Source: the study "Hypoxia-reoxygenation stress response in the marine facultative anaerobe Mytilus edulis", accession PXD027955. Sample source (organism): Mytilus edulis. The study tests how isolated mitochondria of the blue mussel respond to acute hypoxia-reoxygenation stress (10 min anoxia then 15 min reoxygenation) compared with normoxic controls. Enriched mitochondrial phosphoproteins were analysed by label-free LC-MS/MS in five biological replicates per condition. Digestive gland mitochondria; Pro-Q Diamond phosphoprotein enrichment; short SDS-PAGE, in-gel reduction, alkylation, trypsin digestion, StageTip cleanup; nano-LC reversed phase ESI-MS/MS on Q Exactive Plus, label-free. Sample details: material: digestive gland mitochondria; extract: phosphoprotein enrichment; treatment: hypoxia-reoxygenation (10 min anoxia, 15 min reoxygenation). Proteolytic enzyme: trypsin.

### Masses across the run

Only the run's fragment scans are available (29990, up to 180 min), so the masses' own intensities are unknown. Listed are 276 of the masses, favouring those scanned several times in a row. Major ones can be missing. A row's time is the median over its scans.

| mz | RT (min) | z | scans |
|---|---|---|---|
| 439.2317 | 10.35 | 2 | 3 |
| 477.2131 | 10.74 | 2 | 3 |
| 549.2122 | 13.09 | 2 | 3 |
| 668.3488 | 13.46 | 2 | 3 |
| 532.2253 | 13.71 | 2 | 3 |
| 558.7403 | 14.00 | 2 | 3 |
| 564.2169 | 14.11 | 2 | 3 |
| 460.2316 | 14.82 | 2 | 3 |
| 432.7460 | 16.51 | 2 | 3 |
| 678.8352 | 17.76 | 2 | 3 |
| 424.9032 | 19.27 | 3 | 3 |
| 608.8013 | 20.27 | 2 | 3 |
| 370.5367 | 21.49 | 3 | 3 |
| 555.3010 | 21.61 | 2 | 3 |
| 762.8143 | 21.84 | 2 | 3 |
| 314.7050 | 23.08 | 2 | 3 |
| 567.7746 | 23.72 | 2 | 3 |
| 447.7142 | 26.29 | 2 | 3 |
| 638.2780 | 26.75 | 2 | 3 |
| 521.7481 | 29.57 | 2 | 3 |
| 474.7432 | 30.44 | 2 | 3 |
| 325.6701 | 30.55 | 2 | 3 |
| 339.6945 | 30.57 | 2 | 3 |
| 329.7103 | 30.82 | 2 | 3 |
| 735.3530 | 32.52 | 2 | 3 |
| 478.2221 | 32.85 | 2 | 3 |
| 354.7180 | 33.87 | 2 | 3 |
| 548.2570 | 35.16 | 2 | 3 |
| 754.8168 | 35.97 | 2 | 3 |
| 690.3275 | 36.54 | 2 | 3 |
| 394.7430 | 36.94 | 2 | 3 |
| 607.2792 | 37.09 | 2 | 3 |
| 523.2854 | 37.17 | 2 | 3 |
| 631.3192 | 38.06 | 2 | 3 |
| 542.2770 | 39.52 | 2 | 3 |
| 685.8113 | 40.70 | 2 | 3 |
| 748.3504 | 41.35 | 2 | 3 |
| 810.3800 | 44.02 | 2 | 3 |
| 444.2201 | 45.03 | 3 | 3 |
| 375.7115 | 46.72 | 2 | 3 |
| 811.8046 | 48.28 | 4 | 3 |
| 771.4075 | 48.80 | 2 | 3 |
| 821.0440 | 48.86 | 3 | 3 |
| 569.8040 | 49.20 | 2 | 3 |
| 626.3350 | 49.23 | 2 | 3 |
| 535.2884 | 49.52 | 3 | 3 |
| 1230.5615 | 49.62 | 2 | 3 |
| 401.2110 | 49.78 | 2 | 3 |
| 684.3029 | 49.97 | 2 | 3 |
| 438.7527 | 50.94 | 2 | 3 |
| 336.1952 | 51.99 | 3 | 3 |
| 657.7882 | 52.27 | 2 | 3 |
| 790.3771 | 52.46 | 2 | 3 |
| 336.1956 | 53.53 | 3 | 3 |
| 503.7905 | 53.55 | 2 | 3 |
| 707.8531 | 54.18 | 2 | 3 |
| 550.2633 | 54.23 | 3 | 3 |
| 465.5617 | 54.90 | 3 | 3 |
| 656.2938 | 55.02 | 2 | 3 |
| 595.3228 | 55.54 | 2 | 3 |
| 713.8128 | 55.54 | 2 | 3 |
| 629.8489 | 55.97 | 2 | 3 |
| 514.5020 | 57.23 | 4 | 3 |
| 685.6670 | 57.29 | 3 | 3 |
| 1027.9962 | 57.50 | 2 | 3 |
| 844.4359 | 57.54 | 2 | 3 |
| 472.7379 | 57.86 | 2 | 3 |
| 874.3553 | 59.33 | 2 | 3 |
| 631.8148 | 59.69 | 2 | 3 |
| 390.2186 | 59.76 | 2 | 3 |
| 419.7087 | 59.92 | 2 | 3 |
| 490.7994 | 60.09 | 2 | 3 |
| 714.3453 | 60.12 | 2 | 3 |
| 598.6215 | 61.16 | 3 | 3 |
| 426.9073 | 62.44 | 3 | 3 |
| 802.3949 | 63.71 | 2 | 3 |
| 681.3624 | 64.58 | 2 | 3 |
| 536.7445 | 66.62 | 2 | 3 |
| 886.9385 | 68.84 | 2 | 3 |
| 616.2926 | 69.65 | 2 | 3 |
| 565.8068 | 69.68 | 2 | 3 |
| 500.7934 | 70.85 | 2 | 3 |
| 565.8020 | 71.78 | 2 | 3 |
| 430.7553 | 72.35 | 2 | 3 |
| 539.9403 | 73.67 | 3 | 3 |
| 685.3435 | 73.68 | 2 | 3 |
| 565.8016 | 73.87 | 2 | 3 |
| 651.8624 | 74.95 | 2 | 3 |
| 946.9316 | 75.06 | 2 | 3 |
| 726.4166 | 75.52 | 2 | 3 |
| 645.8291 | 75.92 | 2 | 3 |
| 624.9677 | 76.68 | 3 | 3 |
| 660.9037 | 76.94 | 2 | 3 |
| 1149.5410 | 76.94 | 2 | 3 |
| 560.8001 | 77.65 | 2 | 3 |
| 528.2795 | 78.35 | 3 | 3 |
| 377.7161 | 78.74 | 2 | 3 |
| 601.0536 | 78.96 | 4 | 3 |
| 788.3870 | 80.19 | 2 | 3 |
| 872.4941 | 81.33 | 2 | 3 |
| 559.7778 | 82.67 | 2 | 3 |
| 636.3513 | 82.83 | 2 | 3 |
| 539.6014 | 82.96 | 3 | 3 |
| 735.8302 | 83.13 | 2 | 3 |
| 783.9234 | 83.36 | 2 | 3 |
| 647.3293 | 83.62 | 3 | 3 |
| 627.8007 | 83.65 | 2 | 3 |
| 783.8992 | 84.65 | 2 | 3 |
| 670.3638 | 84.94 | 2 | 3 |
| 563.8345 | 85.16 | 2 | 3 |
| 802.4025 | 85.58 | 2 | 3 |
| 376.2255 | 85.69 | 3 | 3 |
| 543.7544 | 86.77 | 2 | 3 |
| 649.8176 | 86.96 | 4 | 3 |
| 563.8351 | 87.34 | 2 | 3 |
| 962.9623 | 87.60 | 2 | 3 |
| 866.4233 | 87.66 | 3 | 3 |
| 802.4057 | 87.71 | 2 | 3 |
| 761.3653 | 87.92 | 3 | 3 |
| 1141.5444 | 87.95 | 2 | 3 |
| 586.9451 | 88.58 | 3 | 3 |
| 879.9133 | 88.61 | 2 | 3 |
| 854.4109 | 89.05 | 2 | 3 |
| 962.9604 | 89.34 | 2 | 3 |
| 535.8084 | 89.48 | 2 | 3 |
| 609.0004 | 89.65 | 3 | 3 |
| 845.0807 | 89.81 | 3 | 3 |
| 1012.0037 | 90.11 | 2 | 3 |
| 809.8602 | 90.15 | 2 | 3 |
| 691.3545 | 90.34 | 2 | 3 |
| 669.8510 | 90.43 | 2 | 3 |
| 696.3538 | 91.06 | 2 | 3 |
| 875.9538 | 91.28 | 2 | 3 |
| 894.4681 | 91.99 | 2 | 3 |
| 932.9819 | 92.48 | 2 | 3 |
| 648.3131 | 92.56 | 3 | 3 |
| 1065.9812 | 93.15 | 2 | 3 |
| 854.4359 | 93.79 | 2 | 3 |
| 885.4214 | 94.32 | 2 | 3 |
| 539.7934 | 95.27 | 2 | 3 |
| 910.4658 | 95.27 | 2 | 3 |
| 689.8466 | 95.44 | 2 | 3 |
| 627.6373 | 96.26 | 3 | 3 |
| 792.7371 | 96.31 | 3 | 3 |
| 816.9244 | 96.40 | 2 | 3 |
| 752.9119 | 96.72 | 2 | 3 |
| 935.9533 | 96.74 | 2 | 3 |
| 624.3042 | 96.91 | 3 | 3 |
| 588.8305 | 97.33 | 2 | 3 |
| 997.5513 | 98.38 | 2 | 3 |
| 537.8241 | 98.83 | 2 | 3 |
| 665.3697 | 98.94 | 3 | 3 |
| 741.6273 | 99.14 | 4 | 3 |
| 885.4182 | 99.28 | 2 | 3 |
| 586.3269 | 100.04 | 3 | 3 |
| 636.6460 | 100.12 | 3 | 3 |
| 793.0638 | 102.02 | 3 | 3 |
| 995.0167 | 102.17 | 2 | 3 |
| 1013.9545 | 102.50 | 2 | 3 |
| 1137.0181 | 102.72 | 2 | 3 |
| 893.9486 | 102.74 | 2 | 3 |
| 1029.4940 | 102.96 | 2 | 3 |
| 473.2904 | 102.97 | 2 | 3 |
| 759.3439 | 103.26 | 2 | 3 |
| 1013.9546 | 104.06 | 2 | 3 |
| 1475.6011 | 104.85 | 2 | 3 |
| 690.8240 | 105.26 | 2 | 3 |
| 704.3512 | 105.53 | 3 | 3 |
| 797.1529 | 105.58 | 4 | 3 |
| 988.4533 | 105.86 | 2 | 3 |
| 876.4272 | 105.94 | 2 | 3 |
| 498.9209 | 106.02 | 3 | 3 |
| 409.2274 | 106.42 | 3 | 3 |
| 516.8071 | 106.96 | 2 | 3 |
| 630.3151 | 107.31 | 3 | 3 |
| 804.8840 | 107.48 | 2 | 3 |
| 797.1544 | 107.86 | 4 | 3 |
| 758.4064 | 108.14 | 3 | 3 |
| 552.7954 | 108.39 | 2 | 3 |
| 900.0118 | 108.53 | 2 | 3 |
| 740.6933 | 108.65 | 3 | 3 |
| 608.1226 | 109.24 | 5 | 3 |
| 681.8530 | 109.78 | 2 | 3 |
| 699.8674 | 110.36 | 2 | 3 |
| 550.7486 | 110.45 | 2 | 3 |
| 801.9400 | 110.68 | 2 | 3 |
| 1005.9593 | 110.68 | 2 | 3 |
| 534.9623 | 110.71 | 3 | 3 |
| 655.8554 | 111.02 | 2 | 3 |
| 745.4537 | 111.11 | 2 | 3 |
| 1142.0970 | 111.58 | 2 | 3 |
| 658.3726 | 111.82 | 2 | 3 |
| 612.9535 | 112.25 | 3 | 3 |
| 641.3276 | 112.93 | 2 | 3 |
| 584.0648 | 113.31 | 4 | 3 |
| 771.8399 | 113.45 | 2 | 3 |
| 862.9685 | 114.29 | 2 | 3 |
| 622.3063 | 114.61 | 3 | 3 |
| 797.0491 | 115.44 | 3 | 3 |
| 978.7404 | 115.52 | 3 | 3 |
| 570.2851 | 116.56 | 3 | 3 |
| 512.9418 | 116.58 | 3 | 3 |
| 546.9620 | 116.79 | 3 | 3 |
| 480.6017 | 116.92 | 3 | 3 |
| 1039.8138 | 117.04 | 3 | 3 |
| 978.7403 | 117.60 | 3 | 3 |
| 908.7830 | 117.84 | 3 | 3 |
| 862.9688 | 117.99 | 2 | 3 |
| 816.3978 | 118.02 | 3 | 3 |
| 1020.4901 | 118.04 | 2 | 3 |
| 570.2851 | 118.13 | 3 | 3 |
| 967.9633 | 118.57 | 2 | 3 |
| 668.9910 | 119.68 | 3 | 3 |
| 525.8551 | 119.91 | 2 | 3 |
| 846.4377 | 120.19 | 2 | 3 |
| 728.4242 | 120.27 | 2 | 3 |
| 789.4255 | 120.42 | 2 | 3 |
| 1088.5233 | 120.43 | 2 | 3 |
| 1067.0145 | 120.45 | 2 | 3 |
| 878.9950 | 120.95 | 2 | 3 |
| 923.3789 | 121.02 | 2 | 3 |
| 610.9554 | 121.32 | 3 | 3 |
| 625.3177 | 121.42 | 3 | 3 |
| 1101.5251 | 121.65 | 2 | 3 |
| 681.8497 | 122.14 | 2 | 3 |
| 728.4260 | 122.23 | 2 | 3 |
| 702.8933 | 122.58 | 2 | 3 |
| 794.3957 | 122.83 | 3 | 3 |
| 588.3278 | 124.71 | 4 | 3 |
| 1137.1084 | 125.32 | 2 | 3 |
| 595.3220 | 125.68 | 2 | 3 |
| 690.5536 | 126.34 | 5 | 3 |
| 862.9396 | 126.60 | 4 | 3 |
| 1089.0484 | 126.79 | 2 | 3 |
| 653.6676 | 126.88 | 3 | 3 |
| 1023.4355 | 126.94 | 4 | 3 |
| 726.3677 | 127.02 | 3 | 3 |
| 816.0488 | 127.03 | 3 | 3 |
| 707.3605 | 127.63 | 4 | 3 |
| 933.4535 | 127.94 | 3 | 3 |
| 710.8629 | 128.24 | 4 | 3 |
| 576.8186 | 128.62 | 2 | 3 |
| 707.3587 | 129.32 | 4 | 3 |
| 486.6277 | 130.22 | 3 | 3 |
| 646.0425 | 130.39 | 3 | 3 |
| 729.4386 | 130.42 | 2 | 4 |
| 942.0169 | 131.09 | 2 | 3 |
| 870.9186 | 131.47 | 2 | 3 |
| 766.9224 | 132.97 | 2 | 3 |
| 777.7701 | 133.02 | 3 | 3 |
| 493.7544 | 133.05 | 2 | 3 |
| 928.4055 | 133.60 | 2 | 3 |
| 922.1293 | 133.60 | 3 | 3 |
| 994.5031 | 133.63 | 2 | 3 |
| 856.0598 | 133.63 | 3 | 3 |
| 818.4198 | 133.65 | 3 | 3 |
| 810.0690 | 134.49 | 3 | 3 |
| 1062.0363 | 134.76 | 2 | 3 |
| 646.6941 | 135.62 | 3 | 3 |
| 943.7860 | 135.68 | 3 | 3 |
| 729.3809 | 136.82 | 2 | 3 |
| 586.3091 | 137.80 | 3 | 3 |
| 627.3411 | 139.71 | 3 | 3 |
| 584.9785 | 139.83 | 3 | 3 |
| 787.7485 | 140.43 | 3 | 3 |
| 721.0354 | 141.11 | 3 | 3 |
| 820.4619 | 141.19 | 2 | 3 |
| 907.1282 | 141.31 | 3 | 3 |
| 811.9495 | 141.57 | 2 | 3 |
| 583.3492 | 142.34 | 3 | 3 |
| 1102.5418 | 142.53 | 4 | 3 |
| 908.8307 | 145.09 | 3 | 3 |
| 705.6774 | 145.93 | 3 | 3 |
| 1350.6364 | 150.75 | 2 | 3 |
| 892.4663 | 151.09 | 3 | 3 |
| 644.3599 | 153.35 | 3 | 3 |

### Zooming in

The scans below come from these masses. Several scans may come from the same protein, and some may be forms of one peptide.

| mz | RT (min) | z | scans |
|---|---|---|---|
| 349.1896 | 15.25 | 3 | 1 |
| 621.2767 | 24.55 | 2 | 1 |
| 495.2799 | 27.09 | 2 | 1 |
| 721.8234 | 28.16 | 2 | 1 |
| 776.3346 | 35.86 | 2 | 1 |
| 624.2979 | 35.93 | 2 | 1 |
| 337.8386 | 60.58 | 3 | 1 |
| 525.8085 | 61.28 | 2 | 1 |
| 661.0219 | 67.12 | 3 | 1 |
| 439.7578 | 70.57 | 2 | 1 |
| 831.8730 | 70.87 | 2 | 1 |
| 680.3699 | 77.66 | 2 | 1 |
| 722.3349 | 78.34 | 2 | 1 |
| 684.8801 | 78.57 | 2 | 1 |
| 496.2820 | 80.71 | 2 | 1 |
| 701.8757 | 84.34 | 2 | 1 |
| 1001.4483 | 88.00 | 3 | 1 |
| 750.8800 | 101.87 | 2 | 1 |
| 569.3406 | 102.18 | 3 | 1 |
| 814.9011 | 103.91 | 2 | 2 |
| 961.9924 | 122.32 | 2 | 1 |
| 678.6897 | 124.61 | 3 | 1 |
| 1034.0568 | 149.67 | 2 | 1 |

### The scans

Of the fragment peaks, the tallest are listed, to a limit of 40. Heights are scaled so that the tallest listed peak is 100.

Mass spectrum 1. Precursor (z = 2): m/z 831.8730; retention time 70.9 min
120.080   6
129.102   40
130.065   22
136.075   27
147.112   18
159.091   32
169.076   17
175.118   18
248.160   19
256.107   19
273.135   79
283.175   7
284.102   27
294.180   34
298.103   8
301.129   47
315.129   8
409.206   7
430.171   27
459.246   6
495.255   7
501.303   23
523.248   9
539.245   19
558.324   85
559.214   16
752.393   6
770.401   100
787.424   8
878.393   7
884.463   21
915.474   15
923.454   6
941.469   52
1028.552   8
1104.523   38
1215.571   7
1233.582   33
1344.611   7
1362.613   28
Putative IDs:
1) NWEEYGNPDGPGVTK (confident, 99%)
Fragment matches: 129.10: y1-H2O, 136.08: imm Y, 147.11: y1, 159.09: imm W, 248.16: y2, 273.14: a2, 284.10: b2-NH3, 301.13: b2, 430.17: b3, 501.30: y5, 523.25: PDGPGV internal, 558.32: y6, 559.21: b4, 752.39: y8-H2O, 770.40: y8, 923.45: y10-H2O, 941.47: y10, 1104.52: y11, 1215.57: y12-H2O, 1233.58: y12, 1344.61: y13-H2O, 1362.61: y13

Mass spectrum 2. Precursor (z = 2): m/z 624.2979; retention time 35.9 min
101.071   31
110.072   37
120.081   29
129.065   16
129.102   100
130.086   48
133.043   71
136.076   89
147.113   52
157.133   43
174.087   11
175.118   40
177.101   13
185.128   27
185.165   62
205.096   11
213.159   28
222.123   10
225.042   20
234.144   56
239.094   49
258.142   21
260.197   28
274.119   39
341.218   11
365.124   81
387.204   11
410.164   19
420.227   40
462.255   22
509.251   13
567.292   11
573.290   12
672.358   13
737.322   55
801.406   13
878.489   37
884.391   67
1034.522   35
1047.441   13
Putative IDs: unknown

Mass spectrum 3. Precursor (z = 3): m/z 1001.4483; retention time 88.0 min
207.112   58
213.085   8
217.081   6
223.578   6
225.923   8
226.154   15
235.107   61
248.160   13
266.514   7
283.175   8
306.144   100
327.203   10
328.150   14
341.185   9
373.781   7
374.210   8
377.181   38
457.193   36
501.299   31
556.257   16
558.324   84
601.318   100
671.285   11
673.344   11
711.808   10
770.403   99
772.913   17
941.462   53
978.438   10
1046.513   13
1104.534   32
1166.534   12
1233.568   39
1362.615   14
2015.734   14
Relative to scan 1, this peptide measures about 1339.59 Da heavier. The peaks in common include scan 1's y2, y5, y6, y8, y10, y11, y12 and y13.
Putative IDs:
1) AYAALTDEETM[Oxidation]KNWEEYGNPDGPGVTK (fairly confident, 90%)
Fragment matches: 207.11: a2, 213.09: PD internal, 217.08: TD internal, 235.11: b2, 248.16: y2, 306.14: b3, 377.18: b4, 501.30: y5, 558.32: y6, 673.34: y7, 770.40: y8, 941.46: y10, 1104.53: y11, 1233.57: y12, 1362.62: y13

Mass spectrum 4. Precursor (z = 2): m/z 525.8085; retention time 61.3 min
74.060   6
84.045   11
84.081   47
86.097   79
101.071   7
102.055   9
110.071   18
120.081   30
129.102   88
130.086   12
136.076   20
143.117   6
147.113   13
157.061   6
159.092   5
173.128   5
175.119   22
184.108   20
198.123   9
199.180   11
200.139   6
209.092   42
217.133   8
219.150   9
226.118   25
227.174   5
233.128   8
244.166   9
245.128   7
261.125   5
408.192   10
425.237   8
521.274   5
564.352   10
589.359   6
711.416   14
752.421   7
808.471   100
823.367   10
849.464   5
Putative IDs:
1) NKPFYLLR (confident, 98%)
Fragment matches: 84.08: imm K-NH3, 86.10: imm L/I, 120.08: imm F, 136.08: imm Y, 175.12: y1, 199.18: LL-CO internal, 217.13: PF-CO internal, 226.12: b2-NH3, 227.17: LL internal, 245.13: PF internal, 408.19: PFY internal, 521.27: PFYL internal, 564.35: y4, 711.42: y5, 808.47: y6

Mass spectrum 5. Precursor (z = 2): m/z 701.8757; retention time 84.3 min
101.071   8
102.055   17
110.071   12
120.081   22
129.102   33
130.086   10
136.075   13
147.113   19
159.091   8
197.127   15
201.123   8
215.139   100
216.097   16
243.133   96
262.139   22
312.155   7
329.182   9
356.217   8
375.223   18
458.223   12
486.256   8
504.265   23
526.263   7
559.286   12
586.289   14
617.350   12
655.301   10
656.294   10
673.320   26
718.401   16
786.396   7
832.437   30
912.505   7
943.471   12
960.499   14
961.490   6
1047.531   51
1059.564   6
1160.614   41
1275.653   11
Putative IDs:
1) LELSQNTLEIDK (confident, 99%)
Fragment matches: 101.07: imm Q, 102.06: imm E, 129.10: y1-H2O, 130.09: y1-NH3, 147.11: y1, 201.12: LS internal, 215.14: a2, 216.10: SQ internal, 243.13: b2, 262.14: y2, 329.18: LSQ internal, 356.22: b3, 375.22: y3, 458.22: ELSQ internal, 486.26: y4-H2O, 504.27: y4, 617.35: y5, 718.40: y6, 786.40: b7, 832.44: y7, 943.47: y8-NH3, 960.50: y8, 1047.53: y9, 1160.61: y10

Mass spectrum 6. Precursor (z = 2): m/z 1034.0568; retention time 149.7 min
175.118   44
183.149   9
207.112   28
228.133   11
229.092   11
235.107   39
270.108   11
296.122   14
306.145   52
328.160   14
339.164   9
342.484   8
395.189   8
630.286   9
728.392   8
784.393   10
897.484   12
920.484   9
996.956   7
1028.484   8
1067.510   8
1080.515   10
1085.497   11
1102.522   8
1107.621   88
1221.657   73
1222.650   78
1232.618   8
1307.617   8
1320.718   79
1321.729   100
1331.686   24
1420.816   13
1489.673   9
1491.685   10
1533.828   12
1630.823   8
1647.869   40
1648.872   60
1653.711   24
Putative IDs:
1) SFAINNVVNPIIYAFIDR picked at isotope +1 (fairly confident, 95%)
Fragment matches: 175.12: y1, 207.11: a2, 228.13: IN internal, 229.09: NN internal, 235.11: b2, 306.15: b3, 328.16: NNV internal, 630.29: b6-NH3, 784.39: y6, 897.48: y7, 1107.62: y9, 1221.66: y10, 1222.65: y10 iso1, 1320.72: y11, 1321.73: y11 iso1, 1533.83: y13, 1630.82: y14-NH3, 1647.87: y14, 1648.87: y14 iso1

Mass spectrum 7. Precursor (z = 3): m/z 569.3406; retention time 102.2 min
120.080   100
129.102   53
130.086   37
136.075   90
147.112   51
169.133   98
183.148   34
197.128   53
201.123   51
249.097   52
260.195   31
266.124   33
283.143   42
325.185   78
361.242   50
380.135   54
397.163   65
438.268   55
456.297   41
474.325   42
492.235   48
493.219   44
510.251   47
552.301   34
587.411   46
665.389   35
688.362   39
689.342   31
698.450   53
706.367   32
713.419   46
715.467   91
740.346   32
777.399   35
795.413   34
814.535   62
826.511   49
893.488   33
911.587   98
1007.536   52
Putative IDs:
1) QHMLITAPVQILTLK (confident, 99%)
Fragment matches: 129.10: y1-H2O, 130.09: y1-NH3, 147.11: y1, 169.13: PV-CO internal, 197.13: PV internal, 249.10: b2-NH3, 260.20: y2, 266.12: b2, 325.19: PVQ internal, 361.24: y3, 380.14: b3-NH3, 397.16: b3, 438.27: PVQI internal, 456.30: y8++, 474.33: y4, 492.24: b4-H2O, 493.22: b4-NH3, 510.25: b4, 587.41: y5, 706.37: b6-H2O, 715.47: y6, 777.40: b7-H2O, 795.41: b7, 814.54: y7, 911.59: y8

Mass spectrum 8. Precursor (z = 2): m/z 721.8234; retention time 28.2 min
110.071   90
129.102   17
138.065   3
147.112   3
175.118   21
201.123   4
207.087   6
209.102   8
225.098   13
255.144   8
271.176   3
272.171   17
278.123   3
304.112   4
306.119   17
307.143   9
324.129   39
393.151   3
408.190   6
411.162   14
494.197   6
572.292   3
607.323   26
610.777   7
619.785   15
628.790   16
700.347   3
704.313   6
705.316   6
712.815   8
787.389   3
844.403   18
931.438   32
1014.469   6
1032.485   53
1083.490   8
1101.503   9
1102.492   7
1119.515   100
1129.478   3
Putative IDs:
1) DAHSTSGSQNWPR (confident, 99%)
Fragment matches: 110.07: imm H, 175.12: y1, 207.09: HS-H2O internal, 209.10: AH internal, 225.10: HS internal, 255.14: y2-NH3, 272.17: y2, 306.12: b3-H2O, 324.13: b3, 393.15: b4-H2O, 411.16: b4, 494.20: b5-H2O, 572.29: y4, 619.79: y11-H2O++, 628.79: y11++, 700.35: y5, 712.82: prec-H2O++, 787.39: y6, 844.40: y7, 931.44: y8, 1014.47: y9-H2O, 1032.49: y9, 1101.50: y10-H2O, 1102.49: y10-NH3, 1119.52: y10

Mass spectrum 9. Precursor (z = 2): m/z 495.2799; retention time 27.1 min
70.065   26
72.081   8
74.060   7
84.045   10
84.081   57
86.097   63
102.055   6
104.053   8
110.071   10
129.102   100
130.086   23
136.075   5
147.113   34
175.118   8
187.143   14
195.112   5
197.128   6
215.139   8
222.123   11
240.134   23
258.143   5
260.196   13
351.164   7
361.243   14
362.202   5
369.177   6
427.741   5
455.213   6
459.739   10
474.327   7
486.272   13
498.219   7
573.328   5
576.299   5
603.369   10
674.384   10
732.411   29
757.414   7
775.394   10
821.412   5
Putative IDs:
1) EKEEITLK (confident, 99%)
Fragment matches: 74.06: imm T, 84.05: imm E-H2O, 84.08: imm K-NH3, 86.10: imm L/I, 102.06: a1, 129.10: y1-H2O, 130.09: y1-NH3, 147.11: y1, 187.14: IT-CO internal, 197.13: IT-H2O internal, 215.14: IT internal, 240.13: b2-H2O, 258.14: b2, 260.20: y2, 361.24: y3, 369.18: b3-H2O, 474.33: y4, 486.27: prec-H2O++, 498.22: b4-H2O, 603.37: y5, 732.41: y6

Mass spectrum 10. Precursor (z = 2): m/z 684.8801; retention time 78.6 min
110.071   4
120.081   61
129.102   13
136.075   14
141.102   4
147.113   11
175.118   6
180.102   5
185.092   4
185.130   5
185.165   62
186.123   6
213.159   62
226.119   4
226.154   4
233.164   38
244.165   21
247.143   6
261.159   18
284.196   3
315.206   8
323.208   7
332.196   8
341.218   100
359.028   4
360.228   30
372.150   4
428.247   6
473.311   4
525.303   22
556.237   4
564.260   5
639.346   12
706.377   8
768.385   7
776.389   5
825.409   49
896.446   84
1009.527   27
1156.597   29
Putative IDs:
1) LVFLAGENPSPPK (confident, 99%)
Fragment matches: 120.08: imm F, 129.10: y1-H2O, 147.11: y1, 185.09: PS internal, 185.13: LA internal, 185.17: a2, 213.16: b2, 226.15: y2-H2O, 233.16: FL-CO internal, 244.17: y2, 247.14: VF internal, 261.16: FL internal, 323.21: y3-H2O, 332.20: FLA internal, 341.22: y3, 360.23: b3, 372.15: AGEN internal, 428.25: y4, 473.31: b4, 525.30: y5, 639.35: y6, 768.39: y7, 825.41: y8, 896.45: y9, 1009.53: y10, 1156.60: y11

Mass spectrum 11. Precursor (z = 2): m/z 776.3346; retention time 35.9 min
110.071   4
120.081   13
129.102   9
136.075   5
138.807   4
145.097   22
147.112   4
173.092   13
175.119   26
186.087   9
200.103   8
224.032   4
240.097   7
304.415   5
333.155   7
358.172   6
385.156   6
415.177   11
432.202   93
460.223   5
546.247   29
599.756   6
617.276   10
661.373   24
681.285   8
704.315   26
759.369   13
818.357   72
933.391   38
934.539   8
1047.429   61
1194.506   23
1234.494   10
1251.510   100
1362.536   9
Putative IDs:
1) TAQGFNDNSANPC[Carbamidomethyl]R (confident, 99%)
Fragment matches: 120.08: imm F, 145.10: a2, 173.09: b2, 175.12: y1, 186.09: QG internal, 200.10: AQ internal, 333.16: QGF internal, 358.17: b4, 415.18: y3-NH3, 432.20: y3, 546.25: y4, 617.28: y5, 681.29: y12-H2O++, 704.32: y6, 818.36: y7, 933.39: y8, 1047.43: y9, 1194.51: y10, 1234.49: y11-NH3, 1251.51: y11, 1362.54: y12-NH3

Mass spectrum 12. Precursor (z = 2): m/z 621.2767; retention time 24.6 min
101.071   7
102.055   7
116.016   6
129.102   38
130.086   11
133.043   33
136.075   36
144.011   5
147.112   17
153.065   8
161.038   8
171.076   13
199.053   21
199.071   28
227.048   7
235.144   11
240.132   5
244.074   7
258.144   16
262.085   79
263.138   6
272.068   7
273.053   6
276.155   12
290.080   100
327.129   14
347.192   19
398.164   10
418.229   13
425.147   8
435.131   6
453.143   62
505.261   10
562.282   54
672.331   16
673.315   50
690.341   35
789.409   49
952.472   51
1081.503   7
Putative IDs:
1) C[Carbamidomethyl]EYVQGSAAEK (confident, 99%)
Fragment matches: 101.07: imm Q, 102.06: imm E, 129.10: y1-H2O, 130.09: y1-NH3, 133.04: a1, 136.08: imm Y, 147.11: y1, 235.14: YV-CO internal, 258.14: y2-H2O, 262.09: a2, 263.14: YV internal, 272.07: b2-H2O, 276.16: y2, 290.08: b2, 347.19: y3, 418.23: y4, 425.15: a3, 435.13: b3-H2O, 453.14: b3, 505.26: y5, 562.28: y6, 672.33: y7-H2O, 673.32: y7-NH3, 690.34: y7, 789.41: y8, 952.47: y9

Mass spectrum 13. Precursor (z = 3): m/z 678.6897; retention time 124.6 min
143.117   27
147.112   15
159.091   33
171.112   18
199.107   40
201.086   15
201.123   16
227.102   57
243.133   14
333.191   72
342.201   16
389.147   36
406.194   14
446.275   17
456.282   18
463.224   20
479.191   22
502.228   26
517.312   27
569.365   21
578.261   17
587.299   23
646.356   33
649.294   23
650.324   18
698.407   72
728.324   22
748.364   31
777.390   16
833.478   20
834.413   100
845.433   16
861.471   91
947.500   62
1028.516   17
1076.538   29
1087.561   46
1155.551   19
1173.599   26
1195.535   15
Putative IDs:
1) KVEVLEYPELGMEAIWK (confident, 99%)
Fragment matches: 143.12: LG-CO internal, 147.11: y1, 159.09: imm W, 171.11: LG internal, 199.11: PE-CO internal, 201.09: EA internal, 227.10: PE internal, 243.13: LE internal, 333.19: y2, 342.20: EVL internal, 389.15: GMEA internal, 406.19: LEY internal, 446.28: y3, 456.28: b4, 517.31: y4, 569.37: b5, 587.30: y10++, 646.36: y5, 698.41: b6, 777.39: y6, 833.48: a7, 834.41: y7, 861.47: b7, 947.50: y8, 1076.54: y9, 1087.56: b9, 1173.60: y10

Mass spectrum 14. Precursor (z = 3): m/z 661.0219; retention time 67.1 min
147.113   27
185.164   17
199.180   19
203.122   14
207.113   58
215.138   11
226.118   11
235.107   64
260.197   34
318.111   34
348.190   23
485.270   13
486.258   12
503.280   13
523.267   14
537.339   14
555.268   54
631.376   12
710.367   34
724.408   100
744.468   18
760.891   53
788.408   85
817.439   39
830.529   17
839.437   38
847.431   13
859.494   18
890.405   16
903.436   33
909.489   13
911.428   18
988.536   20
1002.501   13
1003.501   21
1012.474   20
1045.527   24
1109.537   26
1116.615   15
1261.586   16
Putative IDs:
1) YAIITSTDKEDLKQDLK (confident, 99%)
Fragment matches: 147.11: y1, 207.11: a2, 215.14: IT internal, 235.11: b2, 260.20: y2, 348.19: b3, 485.27: y4-H2O, 486.26: y4-NH3, 503.28: y4, 631.38: y5, 710.37: y12++, 744.47: y6, 760.89: y13++, 817.44: y14++, 859.49: y7, 909.49: y16++, 988.54: y8, 1116.62: y9

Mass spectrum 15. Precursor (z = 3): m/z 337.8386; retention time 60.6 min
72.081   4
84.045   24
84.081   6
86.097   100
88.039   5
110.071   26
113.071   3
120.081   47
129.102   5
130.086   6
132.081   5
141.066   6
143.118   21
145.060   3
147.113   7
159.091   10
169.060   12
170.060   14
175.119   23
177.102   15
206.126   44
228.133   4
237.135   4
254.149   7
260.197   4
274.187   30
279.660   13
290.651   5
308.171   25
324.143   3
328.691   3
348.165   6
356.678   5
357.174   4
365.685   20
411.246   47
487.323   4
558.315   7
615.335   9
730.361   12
Putative IDs:
1) [Acetyl]-AAPM[Oxidation]ATHVR (leaning, 80%)
2) something else (doubtful, 20%)
Fragment matches: 72.08: imm V, 110.07: imm H, 175.12: y1, 206.13: y3++, 254.15: a3, 274.19: y2, 356.68: y6-H2O++, 357.17: y6-NH3++, 365.69: y6++, 411.25: y3, 730.36: y6

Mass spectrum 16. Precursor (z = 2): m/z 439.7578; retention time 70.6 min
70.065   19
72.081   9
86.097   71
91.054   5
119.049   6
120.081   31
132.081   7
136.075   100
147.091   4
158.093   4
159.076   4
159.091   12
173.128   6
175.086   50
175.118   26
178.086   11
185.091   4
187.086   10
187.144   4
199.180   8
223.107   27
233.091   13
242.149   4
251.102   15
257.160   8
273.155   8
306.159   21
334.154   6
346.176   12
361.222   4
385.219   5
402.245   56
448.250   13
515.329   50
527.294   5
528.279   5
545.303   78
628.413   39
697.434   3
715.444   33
Putative IDs:
1) YSLLGAVR (confident, 99%)
Fragment matches: 72.08: imm V, 86.10: imm L/I, 136.08: imm Y, 158.09: y1-NH3, 175.12: y1, 223.11: a2, 233.09: b2-H2O, 242.15: LGA internal, 251.10: b2, 257.16: y2-NH3, 346.18: b3-H2O, 385.22: y4-NH3, 402.25: y4, 515.33: y5, 628.41: y6, 697.43: y7-H2O, 715.44: y7

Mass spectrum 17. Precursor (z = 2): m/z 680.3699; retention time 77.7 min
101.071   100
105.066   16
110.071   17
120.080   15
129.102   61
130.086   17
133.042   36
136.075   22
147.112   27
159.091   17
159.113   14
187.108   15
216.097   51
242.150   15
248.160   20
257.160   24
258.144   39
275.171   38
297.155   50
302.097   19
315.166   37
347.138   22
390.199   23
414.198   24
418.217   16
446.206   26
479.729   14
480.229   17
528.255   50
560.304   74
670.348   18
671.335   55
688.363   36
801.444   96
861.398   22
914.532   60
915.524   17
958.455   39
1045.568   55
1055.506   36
Putative IDs:
1) VSQMIIQGLDQK (confident, 99%)
Fragment matches: 101.07: imm Q, 129.10: y1-H2O, 130.09: y1-NH3, 147.11: y1, 159.11: a2, 187.11: b2, 216.10: SQ internal, 242.15: IQ internal, 257.16: y2-H2O, 258.14: y2-NH3, 275.17: y2, 297.16: b3-H2O, 315.17: b3, 347.14: SQM internal, 390.20: y3, 414.20: QGLD internal, 446.21: b4, 560.30: y5, 670.35: y6-H2O, 671.34: y6-NH3, 688.36: y6, 801.44: y7, 914.53: y8, 1045.57: y9

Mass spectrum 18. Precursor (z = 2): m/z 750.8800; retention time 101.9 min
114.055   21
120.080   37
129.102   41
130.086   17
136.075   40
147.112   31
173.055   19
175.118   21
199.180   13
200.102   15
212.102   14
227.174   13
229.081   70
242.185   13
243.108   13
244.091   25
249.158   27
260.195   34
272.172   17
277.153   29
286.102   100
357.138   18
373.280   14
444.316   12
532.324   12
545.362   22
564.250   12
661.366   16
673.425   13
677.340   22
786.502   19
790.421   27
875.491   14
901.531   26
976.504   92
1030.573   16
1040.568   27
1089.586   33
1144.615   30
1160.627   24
Putative IDs:
1) QTFM[Oxidation]TTIEFLPR picked at isotope +1 (leaning, 75%)
2) something else (doubtful, 25%)
Fragment matches: 120.08: imm F, 175.12: y1, 212.10: b2-H2O, 272.17: y2, 532.32: y4, 661.37: y5, 677.34: y11-H2O++, 875.49: y7

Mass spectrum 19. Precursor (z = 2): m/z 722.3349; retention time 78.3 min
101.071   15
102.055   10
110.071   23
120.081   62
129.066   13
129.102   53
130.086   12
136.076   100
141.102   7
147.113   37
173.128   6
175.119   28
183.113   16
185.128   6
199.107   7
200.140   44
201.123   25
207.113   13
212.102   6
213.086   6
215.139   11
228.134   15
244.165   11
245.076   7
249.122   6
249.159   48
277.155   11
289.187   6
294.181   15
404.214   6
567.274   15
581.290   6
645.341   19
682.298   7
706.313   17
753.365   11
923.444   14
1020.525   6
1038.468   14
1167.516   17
Putative IDs:
1) LYEDIQDYDAAK (confident, 99%)
Fragment matches: 101.07: imm Q, 102.06: imm E, 129.10: y1-H2O, 130.09: y1-NH3, 136.08: imm Y, 147.11: y1, 200.14: y2-H2O, 201.12: y2-NH3, 245.08: ED internal, 249.16: a2, 277.16: b2, 289.19: y3, 404.21: y4, 567.27: y5, 682.30: y6, 923.44: y8, 1038.47: y9, 1167.52: y10

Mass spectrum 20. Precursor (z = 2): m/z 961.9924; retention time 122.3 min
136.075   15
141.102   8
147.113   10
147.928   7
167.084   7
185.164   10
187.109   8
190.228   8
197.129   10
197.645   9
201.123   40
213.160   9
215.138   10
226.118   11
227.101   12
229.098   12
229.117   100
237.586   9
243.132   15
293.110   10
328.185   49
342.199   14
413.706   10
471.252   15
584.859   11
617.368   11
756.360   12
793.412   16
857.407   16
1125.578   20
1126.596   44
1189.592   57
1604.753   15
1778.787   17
Putative IDs:
1) VEVLEYPELGM[Oxidation]EAIWK picked at isotope +1 (tentative, 40%)
2) something else (tentative, 60%)
Fragment matches: 136.08: imm Y, 147.11: y1, 185.16: VL-CO internal, 201.12: a2, 213.16: VL internal, 215.14: LE-CO internal, 227.10: PE internal, 229.12: b2, 243.13: LE internal, 328.19: b3, 1189.59: y10

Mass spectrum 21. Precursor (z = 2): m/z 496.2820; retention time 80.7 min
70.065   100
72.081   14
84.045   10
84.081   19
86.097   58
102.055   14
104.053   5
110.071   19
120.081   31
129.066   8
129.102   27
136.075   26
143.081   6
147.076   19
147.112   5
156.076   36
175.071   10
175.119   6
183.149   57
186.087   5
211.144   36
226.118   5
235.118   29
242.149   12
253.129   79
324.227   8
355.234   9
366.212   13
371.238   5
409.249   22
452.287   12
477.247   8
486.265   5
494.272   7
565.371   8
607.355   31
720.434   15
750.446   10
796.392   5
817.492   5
Putative IDs:
1) SSPLLQLPH (confident, 99%)
Fragment matches: 70.07: imm P, 84.05: imm Q-NH3, 86.10: imm L/I, 110.07: imm H, 147.08: a2, 156.08: y1, 175.07: b2, 183.15: PL-CO internal, 211.14: PL internal, 235.12: y2-H2O, 242.15: LQ internal, 253.13: y2, 324.23: PLL internal, 355.23: LLQ internal, 366.21: y3, 409.25: y7++, 452.29: PLLQ internal, 477.25: y4-NH3, 494.27: y4, 565.37: PLLQL internal, 607.36: y5, 720.43: y6, 817.49: y7

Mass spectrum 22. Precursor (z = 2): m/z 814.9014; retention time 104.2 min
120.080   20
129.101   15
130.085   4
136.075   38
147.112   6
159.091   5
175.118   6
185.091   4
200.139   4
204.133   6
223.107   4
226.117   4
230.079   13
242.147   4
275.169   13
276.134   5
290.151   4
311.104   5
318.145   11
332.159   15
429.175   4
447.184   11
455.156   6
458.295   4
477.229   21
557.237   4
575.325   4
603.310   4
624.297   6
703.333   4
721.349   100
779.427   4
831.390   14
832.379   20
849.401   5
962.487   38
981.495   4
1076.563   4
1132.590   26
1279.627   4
Putative IDs:
1) VSYM[Oxidation]GILQPFSDAGK (confident, 99%)
Fragment matches: 120.08: imm F, 129.10: y1-H2O, 130.09: y1-NH3, 136.08: imm Y, 147.11: y1, 204.13: y2, 226.12: QP internal, 242.15: LQ internal, 275.17: y3, 311.10: YM[Oxidation] internal, 318.15: M[Oxidation]GI internal, 332.16: b3-H2O, 447.18: PFSD internal, 455.16: SYM[Oxidation]G internal, 477.23: y5, 603.31: b6-CH4SO, 624.30: y6, 703.33: y7-H2O, 721.35: y7, 831.39: y8-H2O, 832.38: y8-NH3, 849.40: y8, 962.49: y9, 1132.59: y11, 1279.63: y12

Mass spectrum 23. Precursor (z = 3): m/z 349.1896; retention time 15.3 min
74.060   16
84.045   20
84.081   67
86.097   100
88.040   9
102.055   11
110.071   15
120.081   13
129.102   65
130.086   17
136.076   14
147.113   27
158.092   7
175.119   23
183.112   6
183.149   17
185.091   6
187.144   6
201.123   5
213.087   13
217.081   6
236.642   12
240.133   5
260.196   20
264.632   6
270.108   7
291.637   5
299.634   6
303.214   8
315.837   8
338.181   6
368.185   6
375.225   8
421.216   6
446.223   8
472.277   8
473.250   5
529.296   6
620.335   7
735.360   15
Putative IDs:
1) TKTDAGPDLK (confident, 99%)
Fragment matches: 74.06: y1++, 84.08: imm K-NH3, 86.10: imm L/I, 88.04: imm D, 129.10: y1-H2O, 130.09: y1-NH3, 147.11: y1, 236.64: y4++, 260.20: y2, 270.11: GPD internal, 375.23: y3, 446.22: b4, 472.28: y4, 529.30: y5

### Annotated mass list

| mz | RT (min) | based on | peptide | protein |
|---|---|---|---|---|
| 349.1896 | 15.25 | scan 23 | TKTDAGPDLK | SEC63 (A0A8S3V030) |
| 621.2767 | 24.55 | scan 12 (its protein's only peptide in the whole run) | C[Carbamidomethyl]EYVQGSAAEK | TTI1 (A0A8S3TGY0) (rests on one peptide) |
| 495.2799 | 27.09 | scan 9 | EKEEITLK | SEC63 (A0A8S3V030) |
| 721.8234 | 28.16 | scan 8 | DAHSTSGSQNWPR | Protein kinase domain-containing protein (A0A8S3Q028) |
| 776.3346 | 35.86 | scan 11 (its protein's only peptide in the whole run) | TAQGFNDNSANPC[Carbamidomethyl]R | beta-N-acetylhexosaminidase (A0A8S3S1X1) (rests on one peptide) |
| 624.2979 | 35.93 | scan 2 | unlabelled | - |
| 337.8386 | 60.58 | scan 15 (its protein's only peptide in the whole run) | [Acetyl]-AAPM[Oxidation]ATHVR (uncertain) | COIL (A0A8S3UAG6), if the peptide is right (rests on one peptide) |
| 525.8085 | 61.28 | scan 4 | NKPFYLLR | Protein kinase domain-containing protein (A0A8S3Q028) |
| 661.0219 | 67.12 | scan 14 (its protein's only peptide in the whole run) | YAIITSTDKEDLKQDLK | ASAP (A0A8S3UPQ2) (rests on one peptide) |
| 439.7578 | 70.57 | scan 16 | YSLLGAVR | ND1 |
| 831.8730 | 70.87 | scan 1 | NWEEYGNPDGPGVTK | SEC63 (A0A8S3V030) |
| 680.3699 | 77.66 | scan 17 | VSQMIIQGLDQK | SEC63 (A0A8S3V030) |
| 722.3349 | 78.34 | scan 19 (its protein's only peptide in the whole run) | LYEDIQDYDAAK | DNAH (A0A8S3PPL8) (rests on one peptide) |
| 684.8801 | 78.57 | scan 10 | LVFLAGENPSPPK | protein-glutamine gamma-glutamyltransferase (A0A8S3VN96) |
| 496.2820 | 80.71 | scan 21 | SSPLLQLPH | SEC63 (A0A8S3V030) |
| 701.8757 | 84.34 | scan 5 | LELSQNTLEIDK | SEC63 (A0A8S3V030) |
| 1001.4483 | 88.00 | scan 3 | AYAALTDEETM[Oxidation]KNWEEYGNPDGPGVTK | SEC63 (A0A8S3V030) |
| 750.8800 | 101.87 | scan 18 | QTFM[Oxidation]TTIEFLPR picked at isotope +1 (uncertain) | protein-glutamine gamma-glutamyltransferase (A0A8S3VN96), if the peptide is right |
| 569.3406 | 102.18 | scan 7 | QHMLITAPVQILTLK | SEC63 (A0A8S3V030) |
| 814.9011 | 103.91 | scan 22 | VSYM[Oxidation]GILQPFSDAGK | ND1 |
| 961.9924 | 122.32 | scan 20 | VEVLEYPELGM[Oxidation]EAIWK picked at isotope +1 (only a guess) | E4.2.1.2A (A0A8S3SXM3), if the peptide is right |
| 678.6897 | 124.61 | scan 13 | KVEVLEYPELGMEAIWK | E4.2.1.2A (A0A8S3SXM3) |
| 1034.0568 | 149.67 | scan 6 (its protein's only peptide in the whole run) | SFAINNVVNPIIYAFIDR picked at isotope +1 | CCKAR (A0A8S3QZI1) (rests on one peptide) |

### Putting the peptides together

- Scans 1, 3, 5, 7, 9, 17, 21 and 23: 8 peptides of SEC63 (MEDL_59990, A0A8S3V030). These scans cover residues 37-46, 149-175, 313-324, 377-397 and 671-693 of its 765 residues.
- Scans 4 and 8: 2 peptides of Protein kinase domain-containing protein (MEDL_5292, A0A8S3Q028). These scans cover residues 77-89 and 156-163 of its 938 residues.
- Scans 16 and 22: 2 peptides of NADH-ubiquinone oxidoreductase chain 1 (ND1, Q00860). These scans cover residues 43-57 and 130-137 of its 305 residues.